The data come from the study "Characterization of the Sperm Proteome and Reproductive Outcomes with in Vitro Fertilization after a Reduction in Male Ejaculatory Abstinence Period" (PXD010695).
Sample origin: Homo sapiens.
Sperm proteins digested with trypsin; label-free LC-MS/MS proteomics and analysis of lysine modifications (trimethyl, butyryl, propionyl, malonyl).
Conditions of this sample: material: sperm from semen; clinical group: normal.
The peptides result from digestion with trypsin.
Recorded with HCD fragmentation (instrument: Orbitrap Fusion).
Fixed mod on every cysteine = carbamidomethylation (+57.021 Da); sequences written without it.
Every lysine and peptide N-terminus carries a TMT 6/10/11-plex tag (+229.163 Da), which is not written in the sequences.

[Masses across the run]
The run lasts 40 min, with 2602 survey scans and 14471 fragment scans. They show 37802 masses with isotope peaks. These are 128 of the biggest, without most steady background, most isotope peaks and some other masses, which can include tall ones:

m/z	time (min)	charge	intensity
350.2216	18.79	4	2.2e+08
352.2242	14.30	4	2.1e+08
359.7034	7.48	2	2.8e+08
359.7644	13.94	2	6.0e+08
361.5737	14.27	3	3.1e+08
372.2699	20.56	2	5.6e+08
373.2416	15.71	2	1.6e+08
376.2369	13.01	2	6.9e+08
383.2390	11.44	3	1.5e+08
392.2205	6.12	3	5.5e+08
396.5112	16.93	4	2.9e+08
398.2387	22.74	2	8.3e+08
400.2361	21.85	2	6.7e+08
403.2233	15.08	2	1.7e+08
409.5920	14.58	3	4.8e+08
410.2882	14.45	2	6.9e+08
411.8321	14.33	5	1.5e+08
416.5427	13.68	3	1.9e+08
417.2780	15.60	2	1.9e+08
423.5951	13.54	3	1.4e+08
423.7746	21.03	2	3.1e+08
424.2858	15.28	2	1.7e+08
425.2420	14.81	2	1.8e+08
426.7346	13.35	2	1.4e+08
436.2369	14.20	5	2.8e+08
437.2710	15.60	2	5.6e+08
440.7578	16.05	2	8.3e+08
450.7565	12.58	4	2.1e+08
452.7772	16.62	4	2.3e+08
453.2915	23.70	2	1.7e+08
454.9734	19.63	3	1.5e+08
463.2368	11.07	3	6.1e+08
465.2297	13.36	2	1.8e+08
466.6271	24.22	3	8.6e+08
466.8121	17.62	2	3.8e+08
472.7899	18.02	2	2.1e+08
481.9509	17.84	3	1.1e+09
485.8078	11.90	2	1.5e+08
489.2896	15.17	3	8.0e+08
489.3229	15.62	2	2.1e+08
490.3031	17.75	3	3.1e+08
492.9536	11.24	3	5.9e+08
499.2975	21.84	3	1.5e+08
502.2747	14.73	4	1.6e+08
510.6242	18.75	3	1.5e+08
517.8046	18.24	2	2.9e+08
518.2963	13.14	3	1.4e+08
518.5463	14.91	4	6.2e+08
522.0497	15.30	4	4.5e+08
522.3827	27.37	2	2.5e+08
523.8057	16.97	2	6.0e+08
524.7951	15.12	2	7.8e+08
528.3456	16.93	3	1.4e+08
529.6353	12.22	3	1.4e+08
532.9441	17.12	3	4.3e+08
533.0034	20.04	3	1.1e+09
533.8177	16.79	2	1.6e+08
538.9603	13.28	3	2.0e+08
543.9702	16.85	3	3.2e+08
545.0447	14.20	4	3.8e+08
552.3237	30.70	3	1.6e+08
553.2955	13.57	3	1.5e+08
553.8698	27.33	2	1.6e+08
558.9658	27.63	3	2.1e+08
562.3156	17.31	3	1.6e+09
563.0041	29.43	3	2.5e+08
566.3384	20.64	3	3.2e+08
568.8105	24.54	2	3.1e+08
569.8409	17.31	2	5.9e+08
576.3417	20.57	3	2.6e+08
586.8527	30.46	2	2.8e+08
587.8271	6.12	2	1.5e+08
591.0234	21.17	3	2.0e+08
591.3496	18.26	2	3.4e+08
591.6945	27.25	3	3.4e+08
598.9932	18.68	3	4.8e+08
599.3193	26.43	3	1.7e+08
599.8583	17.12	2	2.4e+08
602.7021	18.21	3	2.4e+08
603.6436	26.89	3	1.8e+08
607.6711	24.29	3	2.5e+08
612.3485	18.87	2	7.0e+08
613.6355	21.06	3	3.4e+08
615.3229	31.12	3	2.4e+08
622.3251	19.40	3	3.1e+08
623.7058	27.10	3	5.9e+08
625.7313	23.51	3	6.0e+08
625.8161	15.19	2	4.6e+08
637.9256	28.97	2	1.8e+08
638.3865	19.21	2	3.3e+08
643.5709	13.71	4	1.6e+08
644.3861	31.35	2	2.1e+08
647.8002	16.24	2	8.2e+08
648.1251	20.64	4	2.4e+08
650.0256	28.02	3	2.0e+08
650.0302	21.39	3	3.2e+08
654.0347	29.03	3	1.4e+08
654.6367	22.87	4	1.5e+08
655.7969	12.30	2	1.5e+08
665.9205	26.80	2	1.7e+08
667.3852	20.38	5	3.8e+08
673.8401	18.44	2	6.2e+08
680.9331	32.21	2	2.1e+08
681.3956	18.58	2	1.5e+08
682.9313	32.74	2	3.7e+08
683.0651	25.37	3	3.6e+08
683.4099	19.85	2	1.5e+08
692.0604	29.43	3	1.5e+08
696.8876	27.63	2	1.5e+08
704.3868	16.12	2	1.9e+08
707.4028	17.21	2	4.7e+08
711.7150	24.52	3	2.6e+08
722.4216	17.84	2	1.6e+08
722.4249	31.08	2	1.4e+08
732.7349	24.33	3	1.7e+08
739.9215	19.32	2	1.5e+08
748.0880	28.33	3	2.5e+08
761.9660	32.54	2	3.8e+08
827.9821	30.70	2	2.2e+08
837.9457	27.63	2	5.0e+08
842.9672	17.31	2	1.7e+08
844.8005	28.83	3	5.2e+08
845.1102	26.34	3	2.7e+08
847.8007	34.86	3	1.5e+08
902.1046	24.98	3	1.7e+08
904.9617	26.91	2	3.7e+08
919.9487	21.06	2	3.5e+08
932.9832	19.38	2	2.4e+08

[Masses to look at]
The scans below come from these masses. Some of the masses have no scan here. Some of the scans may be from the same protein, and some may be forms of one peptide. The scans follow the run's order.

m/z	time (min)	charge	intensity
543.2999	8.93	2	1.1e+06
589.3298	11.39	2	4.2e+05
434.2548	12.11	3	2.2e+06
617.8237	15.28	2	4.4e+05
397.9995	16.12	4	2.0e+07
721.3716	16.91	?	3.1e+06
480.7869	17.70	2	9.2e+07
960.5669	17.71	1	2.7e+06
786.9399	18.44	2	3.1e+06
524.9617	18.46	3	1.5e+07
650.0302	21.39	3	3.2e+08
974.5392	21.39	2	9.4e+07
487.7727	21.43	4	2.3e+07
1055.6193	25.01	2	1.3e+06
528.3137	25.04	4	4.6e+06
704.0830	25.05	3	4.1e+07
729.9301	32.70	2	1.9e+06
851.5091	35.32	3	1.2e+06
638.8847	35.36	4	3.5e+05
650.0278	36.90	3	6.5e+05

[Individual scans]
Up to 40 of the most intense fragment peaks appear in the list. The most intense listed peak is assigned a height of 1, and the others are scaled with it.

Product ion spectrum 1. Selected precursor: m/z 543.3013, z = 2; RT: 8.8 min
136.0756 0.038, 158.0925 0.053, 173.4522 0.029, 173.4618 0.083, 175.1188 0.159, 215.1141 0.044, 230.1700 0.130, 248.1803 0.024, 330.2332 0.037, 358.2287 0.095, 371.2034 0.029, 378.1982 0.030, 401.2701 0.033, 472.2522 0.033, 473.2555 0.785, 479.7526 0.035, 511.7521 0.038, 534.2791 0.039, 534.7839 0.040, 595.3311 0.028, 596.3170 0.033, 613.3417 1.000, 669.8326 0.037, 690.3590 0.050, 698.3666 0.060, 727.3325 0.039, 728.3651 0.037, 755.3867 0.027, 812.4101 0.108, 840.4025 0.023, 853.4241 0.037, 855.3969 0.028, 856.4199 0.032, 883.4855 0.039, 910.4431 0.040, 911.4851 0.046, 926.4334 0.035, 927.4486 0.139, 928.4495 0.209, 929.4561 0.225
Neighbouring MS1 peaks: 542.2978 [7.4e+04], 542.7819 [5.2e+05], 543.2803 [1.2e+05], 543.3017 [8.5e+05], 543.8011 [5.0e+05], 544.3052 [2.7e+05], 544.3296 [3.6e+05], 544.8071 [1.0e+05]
Interpreted peaks: y1 +R at 175.1188, y6 at 613.3417, y7 +N(deam) at 728.3651, b1 +Q at 358.2287, b2 +N(deam) at 473.2555, b4 +PQ at 698.3666, b5 +G at 755.3867, b6 +G at 812.4101, b7 +V at 911.4851, y1-NH3 at 158.0925, y4-NH3 at 371.2034, y6-NH3 at 596.3170, a1 at 330.2332, a7 at 883.4855, prec-NH3++ at 534.7839, whole tag at 230.1700
Leading candidate: QN(deam)PQGGVR, firm, 99%
Source protein: Acrosin (ACR, P10323)

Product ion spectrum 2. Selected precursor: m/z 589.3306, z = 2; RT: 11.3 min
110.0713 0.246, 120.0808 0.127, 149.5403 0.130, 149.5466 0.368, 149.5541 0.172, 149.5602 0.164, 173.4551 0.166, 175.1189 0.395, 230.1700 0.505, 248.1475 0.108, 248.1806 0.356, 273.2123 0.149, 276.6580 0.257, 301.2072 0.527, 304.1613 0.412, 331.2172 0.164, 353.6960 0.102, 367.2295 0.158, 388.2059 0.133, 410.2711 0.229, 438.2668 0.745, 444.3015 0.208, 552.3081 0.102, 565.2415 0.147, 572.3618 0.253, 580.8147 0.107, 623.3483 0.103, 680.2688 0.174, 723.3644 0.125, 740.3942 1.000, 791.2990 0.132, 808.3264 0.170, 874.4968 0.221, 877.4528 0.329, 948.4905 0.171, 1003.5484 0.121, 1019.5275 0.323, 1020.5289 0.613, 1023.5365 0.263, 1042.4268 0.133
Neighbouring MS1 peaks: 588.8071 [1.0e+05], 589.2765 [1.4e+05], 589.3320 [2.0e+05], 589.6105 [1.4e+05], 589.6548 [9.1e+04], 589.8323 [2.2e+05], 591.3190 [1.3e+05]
Interpreted peaks: y1 +R at 175.1189, y2 +E at 304.1613, y6 at 740.3942, y7 +H at 877.4528, b1 +A at 301.2072, b2 +H at 438.2668, b6 at 874.4968, b7 +E at 1003.5484, y6-NH3 at 723.3644, a1 at 273.2123, a2 at 410.2711, prec-NH3++ at 580.8147, H immonium at 110.0713, whole tag at 230.1700
Leading candidate: AHPPLEER, good, 90%
Source protein: Protein N-terminal asparagine amidohydrolase (NTAN1, Q96AB6)

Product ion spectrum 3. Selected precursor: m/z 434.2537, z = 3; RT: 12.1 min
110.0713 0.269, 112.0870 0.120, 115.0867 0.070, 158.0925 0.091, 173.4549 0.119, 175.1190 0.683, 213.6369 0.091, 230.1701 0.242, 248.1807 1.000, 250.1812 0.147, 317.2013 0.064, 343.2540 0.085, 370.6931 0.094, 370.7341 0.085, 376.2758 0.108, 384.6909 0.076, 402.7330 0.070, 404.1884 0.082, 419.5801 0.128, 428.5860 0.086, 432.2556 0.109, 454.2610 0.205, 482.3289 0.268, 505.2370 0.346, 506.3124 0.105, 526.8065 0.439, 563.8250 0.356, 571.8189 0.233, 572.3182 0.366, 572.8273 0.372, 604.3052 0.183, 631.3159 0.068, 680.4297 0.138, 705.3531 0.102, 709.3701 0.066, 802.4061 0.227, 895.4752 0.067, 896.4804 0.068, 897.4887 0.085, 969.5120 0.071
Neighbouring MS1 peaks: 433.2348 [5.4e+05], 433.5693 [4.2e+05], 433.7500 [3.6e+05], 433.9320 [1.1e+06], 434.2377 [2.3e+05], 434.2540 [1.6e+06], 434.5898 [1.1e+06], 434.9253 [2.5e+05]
Interpreted peaks: y1 +R at 175.1190, y3 +ND at 404.1884, y4 +T at 505.2370, y5 +V at 604.3052, y6 +T at 705.3531, y7 +P at 802.4061, b1 +L at 343.2540, b2++ +R at 250.1812, b7++ at 506.3124, b8++ +D at 563.8250, y1-NH3 at 158.0925, b2-NH3 at 482.3289, b4-NH3 at 680.4297, R-NH3 immonium at 112.0870, whole tag at 230.1701
Leading candidate: LRPTVTNDR, firm, 99%
Source protein: BAR/IMD domain-containing adapter protein 2-like 1 (BAIAP2L1, Q9UHR4)

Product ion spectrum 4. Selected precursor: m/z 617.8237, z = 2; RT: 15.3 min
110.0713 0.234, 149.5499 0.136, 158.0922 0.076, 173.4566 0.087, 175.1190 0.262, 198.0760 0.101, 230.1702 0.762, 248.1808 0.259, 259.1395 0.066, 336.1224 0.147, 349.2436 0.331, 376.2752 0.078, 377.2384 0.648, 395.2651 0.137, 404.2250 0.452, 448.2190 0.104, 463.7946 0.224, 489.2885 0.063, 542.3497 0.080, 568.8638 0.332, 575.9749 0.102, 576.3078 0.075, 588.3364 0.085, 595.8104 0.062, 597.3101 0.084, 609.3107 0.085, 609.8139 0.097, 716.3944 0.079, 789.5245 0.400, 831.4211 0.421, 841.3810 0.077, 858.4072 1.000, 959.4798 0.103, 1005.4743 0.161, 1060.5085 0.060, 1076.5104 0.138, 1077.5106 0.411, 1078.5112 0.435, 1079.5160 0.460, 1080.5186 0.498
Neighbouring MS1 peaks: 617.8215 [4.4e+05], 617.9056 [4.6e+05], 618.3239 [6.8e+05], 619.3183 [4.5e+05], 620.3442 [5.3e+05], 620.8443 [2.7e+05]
Interpreted peaks: y1 +R at 175.1190, y3 +QT at 404.2250, y7 at 858.4072, b1 +F at 377.2384, b3 +PN at 588.3364, b4 +Q at 716.3944, b5 +N(deam) at 831.4211, b6 +Q at 959.4798, y1-NH3 at 158.0922, y2-NH3 at 259.1395, y7-NH3 at 841.3810, a1 at 349.2436, prec-NH3++ at 609.3107, whole tag at 230.1702, prec-NH3++ M+1 at 609.8139
Leading candidate: FPNQN(deam)QTR, firm, 99%
Source protein: Cytochrome c oxidase subunit 6B1 (COX6B1, P14854)

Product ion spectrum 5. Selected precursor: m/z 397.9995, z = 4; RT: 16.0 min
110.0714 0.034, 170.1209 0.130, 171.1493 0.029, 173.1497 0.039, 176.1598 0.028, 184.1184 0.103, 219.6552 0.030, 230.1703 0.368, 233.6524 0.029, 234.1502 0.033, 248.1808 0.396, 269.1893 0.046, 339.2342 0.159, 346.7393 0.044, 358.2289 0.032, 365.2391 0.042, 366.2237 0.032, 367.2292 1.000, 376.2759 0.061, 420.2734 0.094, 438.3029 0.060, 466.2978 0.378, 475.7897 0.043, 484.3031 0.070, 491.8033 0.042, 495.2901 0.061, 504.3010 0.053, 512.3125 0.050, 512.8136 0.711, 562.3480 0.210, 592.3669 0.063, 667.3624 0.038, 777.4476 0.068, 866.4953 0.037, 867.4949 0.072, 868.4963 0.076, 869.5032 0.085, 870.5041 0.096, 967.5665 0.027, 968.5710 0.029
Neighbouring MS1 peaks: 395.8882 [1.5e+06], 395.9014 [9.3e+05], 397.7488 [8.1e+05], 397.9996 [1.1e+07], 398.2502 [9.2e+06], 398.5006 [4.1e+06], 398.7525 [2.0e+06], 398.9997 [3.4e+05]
Interpreted peaks: y1 +K at 376.2759, y7++ at 562.3480, b1 +H at 367.2292, b1++ at 184.1184, b2 +V at 466.2978, b2++ at 233.6524, b4++ +II at 346.7393, b5++ +F at 420.2734, a1 at 339.2342, a2 at 438.3029, H immonium at 110.0714, whole tag at 230.1703
Leading candidate: HVIIFAM(ox)RK, speculative, 15%; else HIVIFAM(ox)RK, speculative, 10%

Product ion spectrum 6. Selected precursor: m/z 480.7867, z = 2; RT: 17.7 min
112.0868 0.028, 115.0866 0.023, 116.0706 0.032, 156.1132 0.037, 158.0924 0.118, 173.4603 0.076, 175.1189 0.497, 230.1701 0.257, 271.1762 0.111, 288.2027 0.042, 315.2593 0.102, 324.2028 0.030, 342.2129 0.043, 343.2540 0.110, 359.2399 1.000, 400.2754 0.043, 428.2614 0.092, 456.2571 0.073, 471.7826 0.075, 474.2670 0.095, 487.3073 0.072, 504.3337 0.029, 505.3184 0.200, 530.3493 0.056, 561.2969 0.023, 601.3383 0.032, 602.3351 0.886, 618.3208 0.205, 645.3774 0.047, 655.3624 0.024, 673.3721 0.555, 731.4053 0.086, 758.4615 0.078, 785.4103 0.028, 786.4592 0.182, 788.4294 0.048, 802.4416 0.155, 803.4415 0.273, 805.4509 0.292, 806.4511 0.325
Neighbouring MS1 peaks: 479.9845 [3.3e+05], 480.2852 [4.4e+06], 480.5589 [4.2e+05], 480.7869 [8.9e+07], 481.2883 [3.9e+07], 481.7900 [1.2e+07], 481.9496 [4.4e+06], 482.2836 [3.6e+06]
Interpreted peaks: y1 +R at 175.1189, y2 +L at 288.2027, y3 +A at 359.2399, y4 +N(deam) at 474.2670, y5 +S at 561.2969, y6 +G at 618.3208, b1 +I at 343.2540, b2 +G at 400.2754, b3 +S at 487.3073, b4 +N(deam) at 602.3351, b5 +A at 673.3721, b6 +L at 786.4592, y1-NH3 at 158.0924, y2-NH3 at 271.1762, y3-NH3 at 342.2129, y4-H2O at 456.2571, b5-H2O at 655.3624, a1 at 315.2593, a5 at 645.3774, a6 at 758.4615, prec-H2O++ at 471.7826, R-NH3 immonium at 112.0868, whole tag at 230.1701
Leading candidate: IGSN(deam)ALR, firm, 99%
Source protein: Acrosin (ACR, P10323)

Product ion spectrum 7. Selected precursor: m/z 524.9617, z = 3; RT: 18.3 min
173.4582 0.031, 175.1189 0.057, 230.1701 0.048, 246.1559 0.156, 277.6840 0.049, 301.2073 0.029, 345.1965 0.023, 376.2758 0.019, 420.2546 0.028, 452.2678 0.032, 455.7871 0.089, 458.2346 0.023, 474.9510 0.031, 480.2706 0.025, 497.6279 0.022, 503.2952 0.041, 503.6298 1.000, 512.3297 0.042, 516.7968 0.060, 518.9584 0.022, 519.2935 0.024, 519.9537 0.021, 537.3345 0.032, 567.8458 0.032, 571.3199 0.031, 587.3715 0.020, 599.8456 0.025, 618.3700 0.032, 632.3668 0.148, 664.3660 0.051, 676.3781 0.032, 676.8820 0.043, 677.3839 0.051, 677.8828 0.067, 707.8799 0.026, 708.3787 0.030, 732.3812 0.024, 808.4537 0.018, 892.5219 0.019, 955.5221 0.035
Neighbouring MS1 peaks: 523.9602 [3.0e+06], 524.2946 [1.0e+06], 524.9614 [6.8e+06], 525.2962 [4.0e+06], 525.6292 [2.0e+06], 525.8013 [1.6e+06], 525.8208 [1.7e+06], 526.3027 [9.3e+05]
Interpreted peaks: y1 +R at 175.1189, y2 +A at 246.1559, b1 +A at 301.2073, b3++ +PR at 277.6840, b9++ at 599.8456, b10++ +E at 664.3660, y4-CH4SO at 458.2346, y5-CH4SO at 571.3199, y9-CH4SO at 955.5221, b3-NH3 at 537.3345, b6-NH3 at 808.4537, prec-CH4SO+++ at 503.6298, prec-H2O+++ at 518.9584, whole tag at 230.1701, prec-H2O+++ M+1 at 519.2935
Leading candidate: APRPSSILM(ox)EAR, good, 90%
Source protein: Acrosin (ACR, P10323)

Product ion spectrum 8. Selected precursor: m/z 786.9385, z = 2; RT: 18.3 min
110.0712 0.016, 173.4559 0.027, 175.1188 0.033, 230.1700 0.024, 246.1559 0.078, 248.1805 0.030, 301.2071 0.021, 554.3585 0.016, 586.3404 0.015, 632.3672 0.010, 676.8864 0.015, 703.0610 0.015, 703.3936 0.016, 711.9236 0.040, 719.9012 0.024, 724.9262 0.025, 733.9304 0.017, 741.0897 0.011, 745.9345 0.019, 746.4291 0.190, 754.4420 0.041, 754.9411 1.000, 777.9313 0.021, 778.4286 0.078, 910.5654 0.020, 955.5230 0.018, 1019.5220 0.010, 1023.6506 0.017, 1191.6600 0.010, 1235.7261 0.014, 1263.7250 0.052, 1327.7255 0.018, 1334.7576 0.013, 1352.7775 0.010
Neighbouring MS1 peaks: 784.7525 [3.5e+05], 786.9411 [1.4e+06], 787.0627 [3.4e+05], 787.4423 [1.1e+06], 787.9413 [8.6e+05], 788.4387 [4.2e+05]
Same neutral mass as scan 7, in a different charge state and at about the same time. Recurring here: scan 7's b1, y1 and y2.
Interpreted peaks: y1 +R at 175.1188, y2 +A at 246.1559, y9 at 1019.5220, b1 +A at 301.2071, b3 +PR at 554.3585, b10 at 1327.7255, y9-CH4SO at 955.5230, b10-CH4SO at 1263.7250, b11-CH4SO at 1334.7576, prec-CH4SO++ at 754.9411, prec-H2O++ at 777.9313, prec-NH3++ at 778.4286, whole tag at 230.1700
Leading candidate: APRPSSILM(ox)EAR, good, 90%
Source protein: Acrosin (ACR, P10323)

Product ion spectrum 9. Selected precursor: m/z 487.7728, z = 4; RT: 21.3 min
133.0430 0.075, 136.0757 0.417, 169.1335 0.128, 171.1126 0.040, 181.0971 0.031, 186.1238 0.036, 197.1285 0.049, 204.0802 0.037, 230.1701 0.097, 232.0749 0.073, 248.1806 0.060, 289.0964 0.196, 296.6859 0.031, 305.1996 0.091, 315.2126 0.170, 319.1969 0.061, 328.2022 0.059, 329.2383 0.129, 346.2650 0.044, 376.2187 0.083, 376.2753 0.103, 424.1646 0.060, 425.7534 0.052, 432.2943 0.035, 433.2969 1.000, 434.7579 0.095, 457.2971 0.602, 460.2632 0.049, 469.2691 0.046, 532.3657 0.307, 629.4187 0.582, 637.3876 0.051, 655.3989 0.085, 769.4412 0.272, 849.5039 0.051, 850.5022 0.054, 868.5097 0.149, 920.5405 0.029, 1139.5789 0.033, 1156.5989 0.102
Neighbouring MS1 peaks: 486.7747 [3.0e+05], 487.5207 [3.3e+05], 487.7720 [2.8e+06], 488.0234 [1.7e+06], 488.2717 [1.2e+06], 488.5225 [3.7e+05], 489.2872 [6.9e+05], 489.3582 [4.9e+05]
Interpreted peaks: y1 +K at 376.2753, y2 +G at 433.2969, y3 +V at 532.3657, y4 +P at 629.4187, y4++ at 315.2126, y6 +GY at 849.5039, y7 +A at 920.5405, b1 +V at 329.2383, b2 +Q at 457.2971, b4 +PT at 655.3989, b5 +N at 769.4412, b6 +V at 868.5097, b9 +CAG at 1156.5989, b4-H2O at 637.3876, b6-H2O at 850.5022, b9-NH3 at 1139.5789, internal PV-CO at 169.1335, internal PV at 197.1285, internal CA-CO at 204.0802, internal CA at 232.0749, internal CAG at 289.0964, C(cam) immonium at 133.0430, Y immonium at 136.0757, whole tag at 230.1701
Leading candidate: VQPTNVCAGYPVGK, firm, 99%
Source protein: Acrosin (ACR, P10323)

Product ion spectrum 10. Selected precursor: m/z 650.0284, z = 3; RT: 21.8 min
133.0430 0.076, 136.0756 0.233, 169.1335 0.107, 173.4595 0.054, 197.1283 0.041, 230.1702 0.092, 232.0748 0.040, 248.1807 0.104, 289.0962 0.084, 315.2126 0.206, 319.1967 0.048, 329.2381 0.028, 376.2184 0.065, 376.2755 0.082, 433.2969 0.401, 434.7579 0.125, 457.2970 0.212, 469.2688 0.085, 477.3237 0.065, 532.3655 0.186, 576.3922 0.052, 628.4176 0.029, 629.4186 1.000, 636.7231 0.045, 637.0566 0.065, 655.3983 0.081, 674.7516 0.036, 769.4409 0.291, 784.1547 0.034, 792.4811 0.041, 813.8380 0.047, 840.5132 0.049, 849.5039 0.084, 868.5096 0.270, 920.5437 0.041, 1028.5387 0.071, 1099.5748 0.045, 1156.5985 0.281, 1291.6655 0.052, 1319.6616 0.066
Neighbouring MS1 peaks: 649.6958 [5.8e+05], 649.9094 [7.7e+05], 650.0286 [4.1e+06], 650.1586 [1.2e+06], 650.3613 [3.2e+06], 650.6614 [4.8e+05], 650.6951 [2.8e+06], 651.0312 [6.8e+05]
Same neutral mass as scan 9, in a different charge state and at about the same time. Shared peaks include that scan's b9, y1, y2, y3, y4, y4++, y6 and y7.
Interpreted peaks: y1 +K at 376.2755, y2 +G at 433.2969, y3 +V at 532.3655, y4 +P at 629.4186, y4++ at 315.2126, y5 +Y at 792.4811, y6 +G at 849.5039, y7 +A at 920.5437, b1 +V at 329.2381, b2 +Q at 457.2970, b4 +PT at 655.3983, b5 +N at 769.4409, b6 +V at 868.5096, b7 +C at 1028.5387, b8 +A at 1099.5748, b9 +G at 1156.5985, b10 +Y at 1319.6616, a6 at 840.5132, a10 at 1291.6655, internal PV-CO at 169.1335, internal PV at 197.1283, internal CA at 232.0748, internal CAG at 289.0962, C(cam) immonium at 133.0430, Y immonium at 136.0756, whole tag at 230.1702
Leading candidate: VQPTNVCAGYPVGK, firm, 99%
Source protein: Acrosin (ACR, P10323)

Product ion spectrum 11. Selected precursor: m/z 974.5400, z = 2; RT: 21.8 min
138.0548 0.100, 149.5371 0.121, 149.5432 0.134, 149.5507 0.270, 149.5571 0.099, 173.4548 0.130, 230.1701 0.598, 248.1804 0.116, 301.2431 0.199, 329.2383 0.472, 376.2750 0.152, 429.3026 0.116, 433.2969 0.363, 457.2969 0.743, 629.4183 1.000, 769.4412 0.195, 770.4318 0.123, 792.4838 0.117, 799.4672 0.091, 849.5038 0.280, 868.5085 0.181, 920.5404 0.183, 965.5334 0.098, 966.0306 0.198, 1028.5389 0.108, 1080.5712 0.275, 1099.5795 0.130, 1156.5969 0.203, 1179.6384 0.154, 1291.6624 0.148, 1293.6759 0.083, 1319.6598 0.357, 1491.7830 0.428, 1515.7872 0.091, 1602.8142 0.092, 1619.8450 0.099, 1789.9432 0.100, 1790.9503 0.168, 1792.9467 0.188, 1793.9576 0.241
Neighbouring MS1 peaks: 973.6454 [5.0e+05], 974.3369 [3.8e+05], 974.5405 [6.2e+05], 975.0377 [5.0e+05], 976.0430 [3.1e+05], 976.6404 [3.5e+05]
The same neutral mass as scan 10, in a different charge state and at about the same time. Recurring here: that scan's b9, b10, y1, y2, y4, y5, y6 and y7.
Interpreted peaks: y1 +K at 376.2750, y2 +G at 433.2969, y4 +PV at 629.4183, y5 +Y at 792.4838, y6 +G at 849.5038, y7 +A at 920.5404, y8 +C at 1080.5712, y9 +V at 1179.6384, y10 +N at 1293.6759, y12 +PT at 1491.7830, y13 +Q at 1619.8450, b1 +V at 329.2383, b2 +Q at 457.2969, b5 +PTN at 769.4412, b6 +V at 868.5085, b7 +C at 1028.5389, b8 +A at 1099.5795, b9 +G at 1156.5969, b10 +Y at 1319.6598, b12 +PV at 1515.7872, y13-NH3 at 1602.8142, a1 at 301.2431, a2 at 429.3026, a10 at 1291.6624, prec-H2O++ at 965.5334, prec-NH3++ at 966.0306, whole tag at 230.1701
Leading candidate: VQPTNVCAGYPVGK, firm, 99%
Source protein: Acrosin (ACR, P10323)

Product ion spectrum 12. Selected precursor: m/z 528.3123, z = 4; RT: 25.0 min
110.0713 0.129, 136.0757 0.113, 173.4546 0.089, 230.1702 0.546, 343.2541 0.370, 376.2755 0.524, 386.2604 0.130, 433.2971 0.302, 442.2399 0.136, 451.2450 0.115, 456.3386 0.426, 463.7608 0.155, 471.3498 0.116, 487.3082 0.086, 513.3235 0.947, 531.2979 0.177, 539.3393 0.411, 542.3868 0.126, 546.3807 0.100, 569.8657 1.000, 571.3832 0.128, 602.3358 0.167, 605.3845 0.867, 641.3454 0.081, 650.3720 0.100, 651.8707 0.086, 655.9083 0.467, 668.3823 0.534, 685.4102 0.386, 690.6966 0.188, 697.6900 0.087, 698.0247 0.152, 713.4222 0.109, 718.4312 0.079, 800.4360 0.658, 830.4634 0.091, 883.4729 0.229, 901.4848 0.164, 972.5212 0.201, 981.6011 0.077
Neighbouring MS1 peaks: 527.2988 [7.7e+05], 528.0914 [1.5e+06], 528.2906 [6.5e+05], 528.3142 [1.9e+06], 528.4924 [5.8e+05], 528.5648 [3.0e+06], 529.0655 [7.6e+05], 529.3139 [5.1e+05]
Interpreted peaks: y1 +K at 376.2755, y2 +Y at 539.3393, y3 +E at 668.3823, y4++ +K at 513.3235, y5++ +L at 569.8657, y6++ +A at 605.3845, y7++ +T at 655.9083, y8++ +D at 713.4222, b1 +I at 343.2541, b2 +L at 456.3386, b4 +ND at 685.4102, b5 +D at 800.4360, b6 +T at 901.4848, b7 +A at 972.5212, y3-H2O at 650.3720, b6-H2O at 883.4729, a3 at 542.3868, internal LK at 471.3498, internal KE at 487.3082, Y immonium at 136.0757, whole tag at 230.1702
Leading candidate: ILNDDTALKEYK, firm, 99%
Source protein: UV excision repair protein RAD23 homolog B (RAD23B, P54727)

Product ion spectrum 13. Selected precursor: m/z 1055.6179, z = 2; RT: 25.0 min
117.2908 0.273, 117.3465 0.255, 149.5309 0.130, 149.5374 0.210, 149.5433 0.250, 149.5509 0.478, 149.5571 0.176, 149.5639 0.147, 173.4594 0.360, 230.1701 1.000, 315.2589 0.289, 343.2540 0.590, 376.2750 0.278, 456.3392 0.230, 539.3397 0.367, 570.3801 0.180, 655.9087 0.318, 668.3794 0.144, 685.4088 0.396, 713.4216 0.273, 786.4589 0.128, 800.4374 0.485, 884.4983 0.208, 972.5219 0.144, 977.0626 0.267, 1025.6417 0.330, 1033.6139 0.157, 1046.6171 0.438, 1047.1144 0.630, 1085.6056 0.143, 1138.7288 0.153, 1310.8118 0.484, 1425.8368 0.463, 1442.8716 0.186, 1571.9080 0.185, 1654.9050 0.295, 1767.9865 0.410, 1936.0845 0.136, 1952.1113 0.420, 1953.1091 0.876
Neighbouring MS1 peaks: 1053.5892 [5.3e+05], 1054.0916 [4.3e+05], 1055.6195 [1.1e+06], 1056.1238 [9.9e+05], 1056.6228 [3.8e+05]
Same neutral mass as scan 12, in a different charge state and at about the same time. Shared peaks include that scan's b4, b5, b7, y1, y2, y3, y7++ and y8++.
Interpreted peaks: y1 +K at 376.2750, y2 +Y at 539.3397, y3 +E at 668.3794, y4 +K at 1025.6417, y5 +L at 1138.7288, y7 +TA at 1310.8118, y7++ at 655.9087, y8 +D at 1425.8368, y8++ at 713.4216, y10 +ND at 1654.9050, y11 +L at 1767.9865, y11++ at 884.4983, b1 +I at 343.2540, b2 +L at 456.3392, b3 +N at 570.3801, b4 +D at 685.4088, b5 +D at 800.4374, b7 +TA at 972.5219, b8 +L at 1085.6056, b9 +K at 1442.8716, b10 +E at 1571.9080, b10++ at 786.4589, a1 at 315.2589, prec-H2O++ at 1046.6171, prec-NH3++ at 1047.1144, whole tag at 230.1701
Leading candidate: ILNDDTALKEYK, firm, 99%
Source protein: UV excision repair protein RAD23 homolog B (RAD23B, P54727)

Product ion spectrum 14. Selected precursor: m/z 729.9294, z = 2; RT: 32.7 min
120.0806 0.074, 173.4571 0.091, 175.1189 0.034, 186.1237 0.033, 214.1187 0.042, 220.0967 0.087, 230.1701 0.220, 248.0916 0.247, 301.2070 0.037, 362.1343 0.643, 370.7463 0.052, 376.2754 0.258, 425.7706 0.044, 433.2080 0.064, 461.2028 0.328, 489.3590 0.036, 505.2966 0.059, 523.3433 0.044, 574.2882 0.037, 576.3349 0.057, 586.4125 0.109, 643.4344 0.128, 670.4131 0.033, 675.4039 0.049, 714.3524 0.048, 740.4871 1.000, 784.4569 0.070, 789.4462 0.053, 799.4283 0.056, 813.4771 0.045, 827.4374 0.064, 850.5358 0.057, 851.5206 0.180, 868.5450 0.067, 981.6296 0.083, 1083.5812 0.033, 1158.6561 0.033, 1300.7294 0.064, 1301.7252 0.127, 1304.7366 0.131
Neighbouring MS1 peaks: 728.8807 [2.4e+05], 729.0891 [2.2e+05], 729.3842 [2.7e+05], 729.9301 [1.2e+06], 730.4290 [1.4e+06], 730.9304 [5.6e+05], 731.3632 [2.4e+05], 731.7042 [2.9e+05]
Interpreted peaks: y1 +K at 376.2754, y2 +F at 523.3433, y3 +F at 670.4131, y4 +N at 784.4569, y8 at 1158.6561, b1 +A at 301.2070, b3 +GF at 505.2966, b4 +A at 576.3349, b5 +V at 675.4039, b6 +N at 789.4462, b8 +FF at 1083.5812, F immonium at 120.0806, whole tag at 230.1701
Leading candidate: AGFAVNFFK, firm, 99%
Source protein: Bone morphogenetic protein 1 (BMP1, P13497)

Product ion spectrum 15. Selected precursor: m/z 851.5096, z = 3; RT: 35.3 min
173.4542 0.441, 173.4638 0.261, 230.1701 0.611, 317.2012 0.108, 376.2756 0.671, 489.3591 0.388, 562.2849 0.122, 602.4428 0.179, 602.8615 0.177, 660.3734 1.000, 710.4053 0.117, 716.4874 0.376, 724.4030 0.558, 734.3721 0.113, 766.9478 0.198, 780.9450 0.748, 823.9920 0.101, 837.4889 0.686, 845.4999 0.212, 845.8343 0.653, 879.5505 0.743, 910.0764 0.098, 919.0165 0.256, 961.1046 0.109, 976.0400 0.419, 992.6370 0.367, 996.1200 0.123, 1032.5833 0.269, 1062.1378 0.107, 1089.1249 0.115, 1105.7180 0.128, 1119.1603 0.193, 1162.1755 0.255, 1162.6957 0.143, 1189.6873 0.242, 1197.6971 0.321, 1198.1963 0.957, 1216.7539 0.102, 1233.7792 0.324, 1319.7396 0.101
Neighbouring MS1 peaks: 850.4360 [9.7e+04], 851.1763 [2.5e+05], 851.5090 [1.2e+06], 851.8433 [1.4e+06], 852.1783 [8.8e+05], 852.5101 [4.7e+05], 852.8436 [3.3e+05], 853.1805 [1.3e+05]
Interpreted peaks: y1 +K at 376.2756, y2 +L at 489.3591, y3 +L at 602.4428, y4 +N at 716.4874, y5 +Y at 879.5505, y6 +I at 992.6370, y7 +L at 1105.7180, y8 +Q at 1233.7792, y11++ +LKD at 910.0764, y13++ +AT at 996.1200, b1 +S at 317.2012, b3 +NM at 562.2849, b5 +AT at 734.3721, b7++ +LK at 602.8615, b8 +D at 1319.7396, b8++ at 660.3734, b9++ +Q at 724.4030, b10++ +L at 780.9450, b11++ +I at 837.4889, b12++ +Y at 919.0165, b13++ +N at 976.0400, b14++ +L at 1032.5833, b15++ +L at 1089.1249, y8-NH3 at 1216.7539, prec-H2O+++ at 845.4999, prec-NH3+++ at 845.8343, whole tag at 230.1701
Leading candidate: SNMATLKDQLIYNLLK, firm, 99%
Source protein: Isoform 3 of L-lactate dehydrogenase A chain (LDHA, P00338-3)

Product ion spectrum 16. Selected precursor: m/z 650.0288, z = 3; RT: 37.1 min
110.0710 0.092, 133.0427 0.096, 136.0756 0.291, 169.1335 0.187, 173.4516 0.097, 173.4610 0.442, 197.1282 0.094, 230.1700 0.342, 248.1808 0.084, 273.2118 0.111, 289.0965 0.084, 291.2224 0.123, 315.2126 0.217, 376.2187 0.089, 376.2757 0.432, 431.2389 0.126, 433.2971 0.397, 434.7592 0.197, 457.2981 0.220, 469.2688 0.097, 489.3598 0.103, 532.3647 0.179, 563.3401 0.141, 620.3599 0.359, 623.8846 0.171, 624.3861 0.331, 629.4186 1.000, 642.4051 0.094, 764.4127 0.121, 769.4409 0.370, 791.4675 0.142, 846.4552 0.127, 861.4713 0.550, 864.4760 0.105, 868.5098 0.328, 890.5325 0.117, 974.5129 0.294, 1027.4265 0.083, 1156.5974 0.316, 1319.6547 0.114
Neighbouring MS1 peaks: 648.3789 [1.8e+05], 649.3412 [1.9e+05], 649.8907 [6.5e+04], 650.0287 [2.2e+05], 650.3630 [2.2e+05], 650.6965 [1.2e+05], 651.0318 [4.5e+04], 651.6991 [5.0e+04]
The same neutral mass as scan 11, at another charge, but 15 min later. Recurring here: scan 11's b2, b5, b6, b9, b10, y1, y2 and y4.
Interpreted peaks: y1 +K at 376.2757, y2 +G at 433.2971, y3 +V at 532.3647, y4 +P at 629.4186, y4++ at 315.2126, b2 +VQ at 457.2981, b5 +PTN at 769.4409, b6 +V at 868.5098, b9 +CAG at 1156.5974, b10 +Y at 1319.6547, internal PV-CO at 169.1335, internal PV at 197.1282, internal CAG at 289.0965, C(cam) immonium at 133.0427, Y immonium at 136.0756, whole tag at 230.1700
Leading candidate: VQPTNVCAGYPVGK, firm, 99%
Source protein: Acrosin (ACR, P10323)

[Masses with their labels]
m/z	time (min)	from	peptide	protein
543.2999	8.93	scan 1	QN(deam)PQGGVR	ACR
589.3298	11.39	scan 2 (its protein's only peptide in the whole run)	AHPPLEER	NTAN1 (rests on one peptide)
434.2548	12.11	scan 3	LRPTVTNDR	BAIAP2L1
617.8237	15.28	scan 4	FPNQN(deam)QTR	COX6B1
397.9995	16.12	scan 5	HVIIFAM(ox)RK (only a guess)	-
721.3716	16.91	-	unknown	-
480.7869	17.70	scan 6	IGSN(deam)ALR	ACR
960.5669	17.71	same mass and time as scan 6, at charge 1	IGSN(deam)ALR	ACR
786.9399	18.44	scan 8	APRPSSILM(ox)EAR	ACR
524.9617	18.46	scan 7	APRPSSILM(ox)EAR	ACR
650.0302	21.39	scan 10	VQPTNVCAGYPVGK	ACR
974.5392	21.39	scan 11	VQPTNVCAGYPVGK	ACR
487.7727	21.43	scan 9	VQPTNVCAGYPVGK	ACR
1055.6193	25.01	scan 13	ILNDDTALKEYK	RAD23B
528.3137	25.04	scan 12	ILNDDTALKEYK	RAD23B
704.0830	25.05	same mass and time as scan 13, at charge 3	ILNDDTALKEYK	RAD23B
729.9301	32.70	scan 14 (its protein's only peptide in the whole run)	AGFAVNFFK	BMP1 (rests on one peptide)
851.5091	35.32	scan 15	SNMATLKDQLIYNLLK	LDHA
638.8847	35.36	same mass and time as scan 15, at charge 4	SNMATLKDQLIYNLLK	LDHA
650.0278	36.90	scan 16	VQPTNVCAGYPVGK	ACR

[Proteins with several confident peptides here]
- Scans 1, 6, 7, 8, 9, 10, 11 and 16: 4 peptides of Acrosin (ACR, P10323). These scans cover residues 35-42, 189-200, 219-232 and 289-295 of its 421 residues.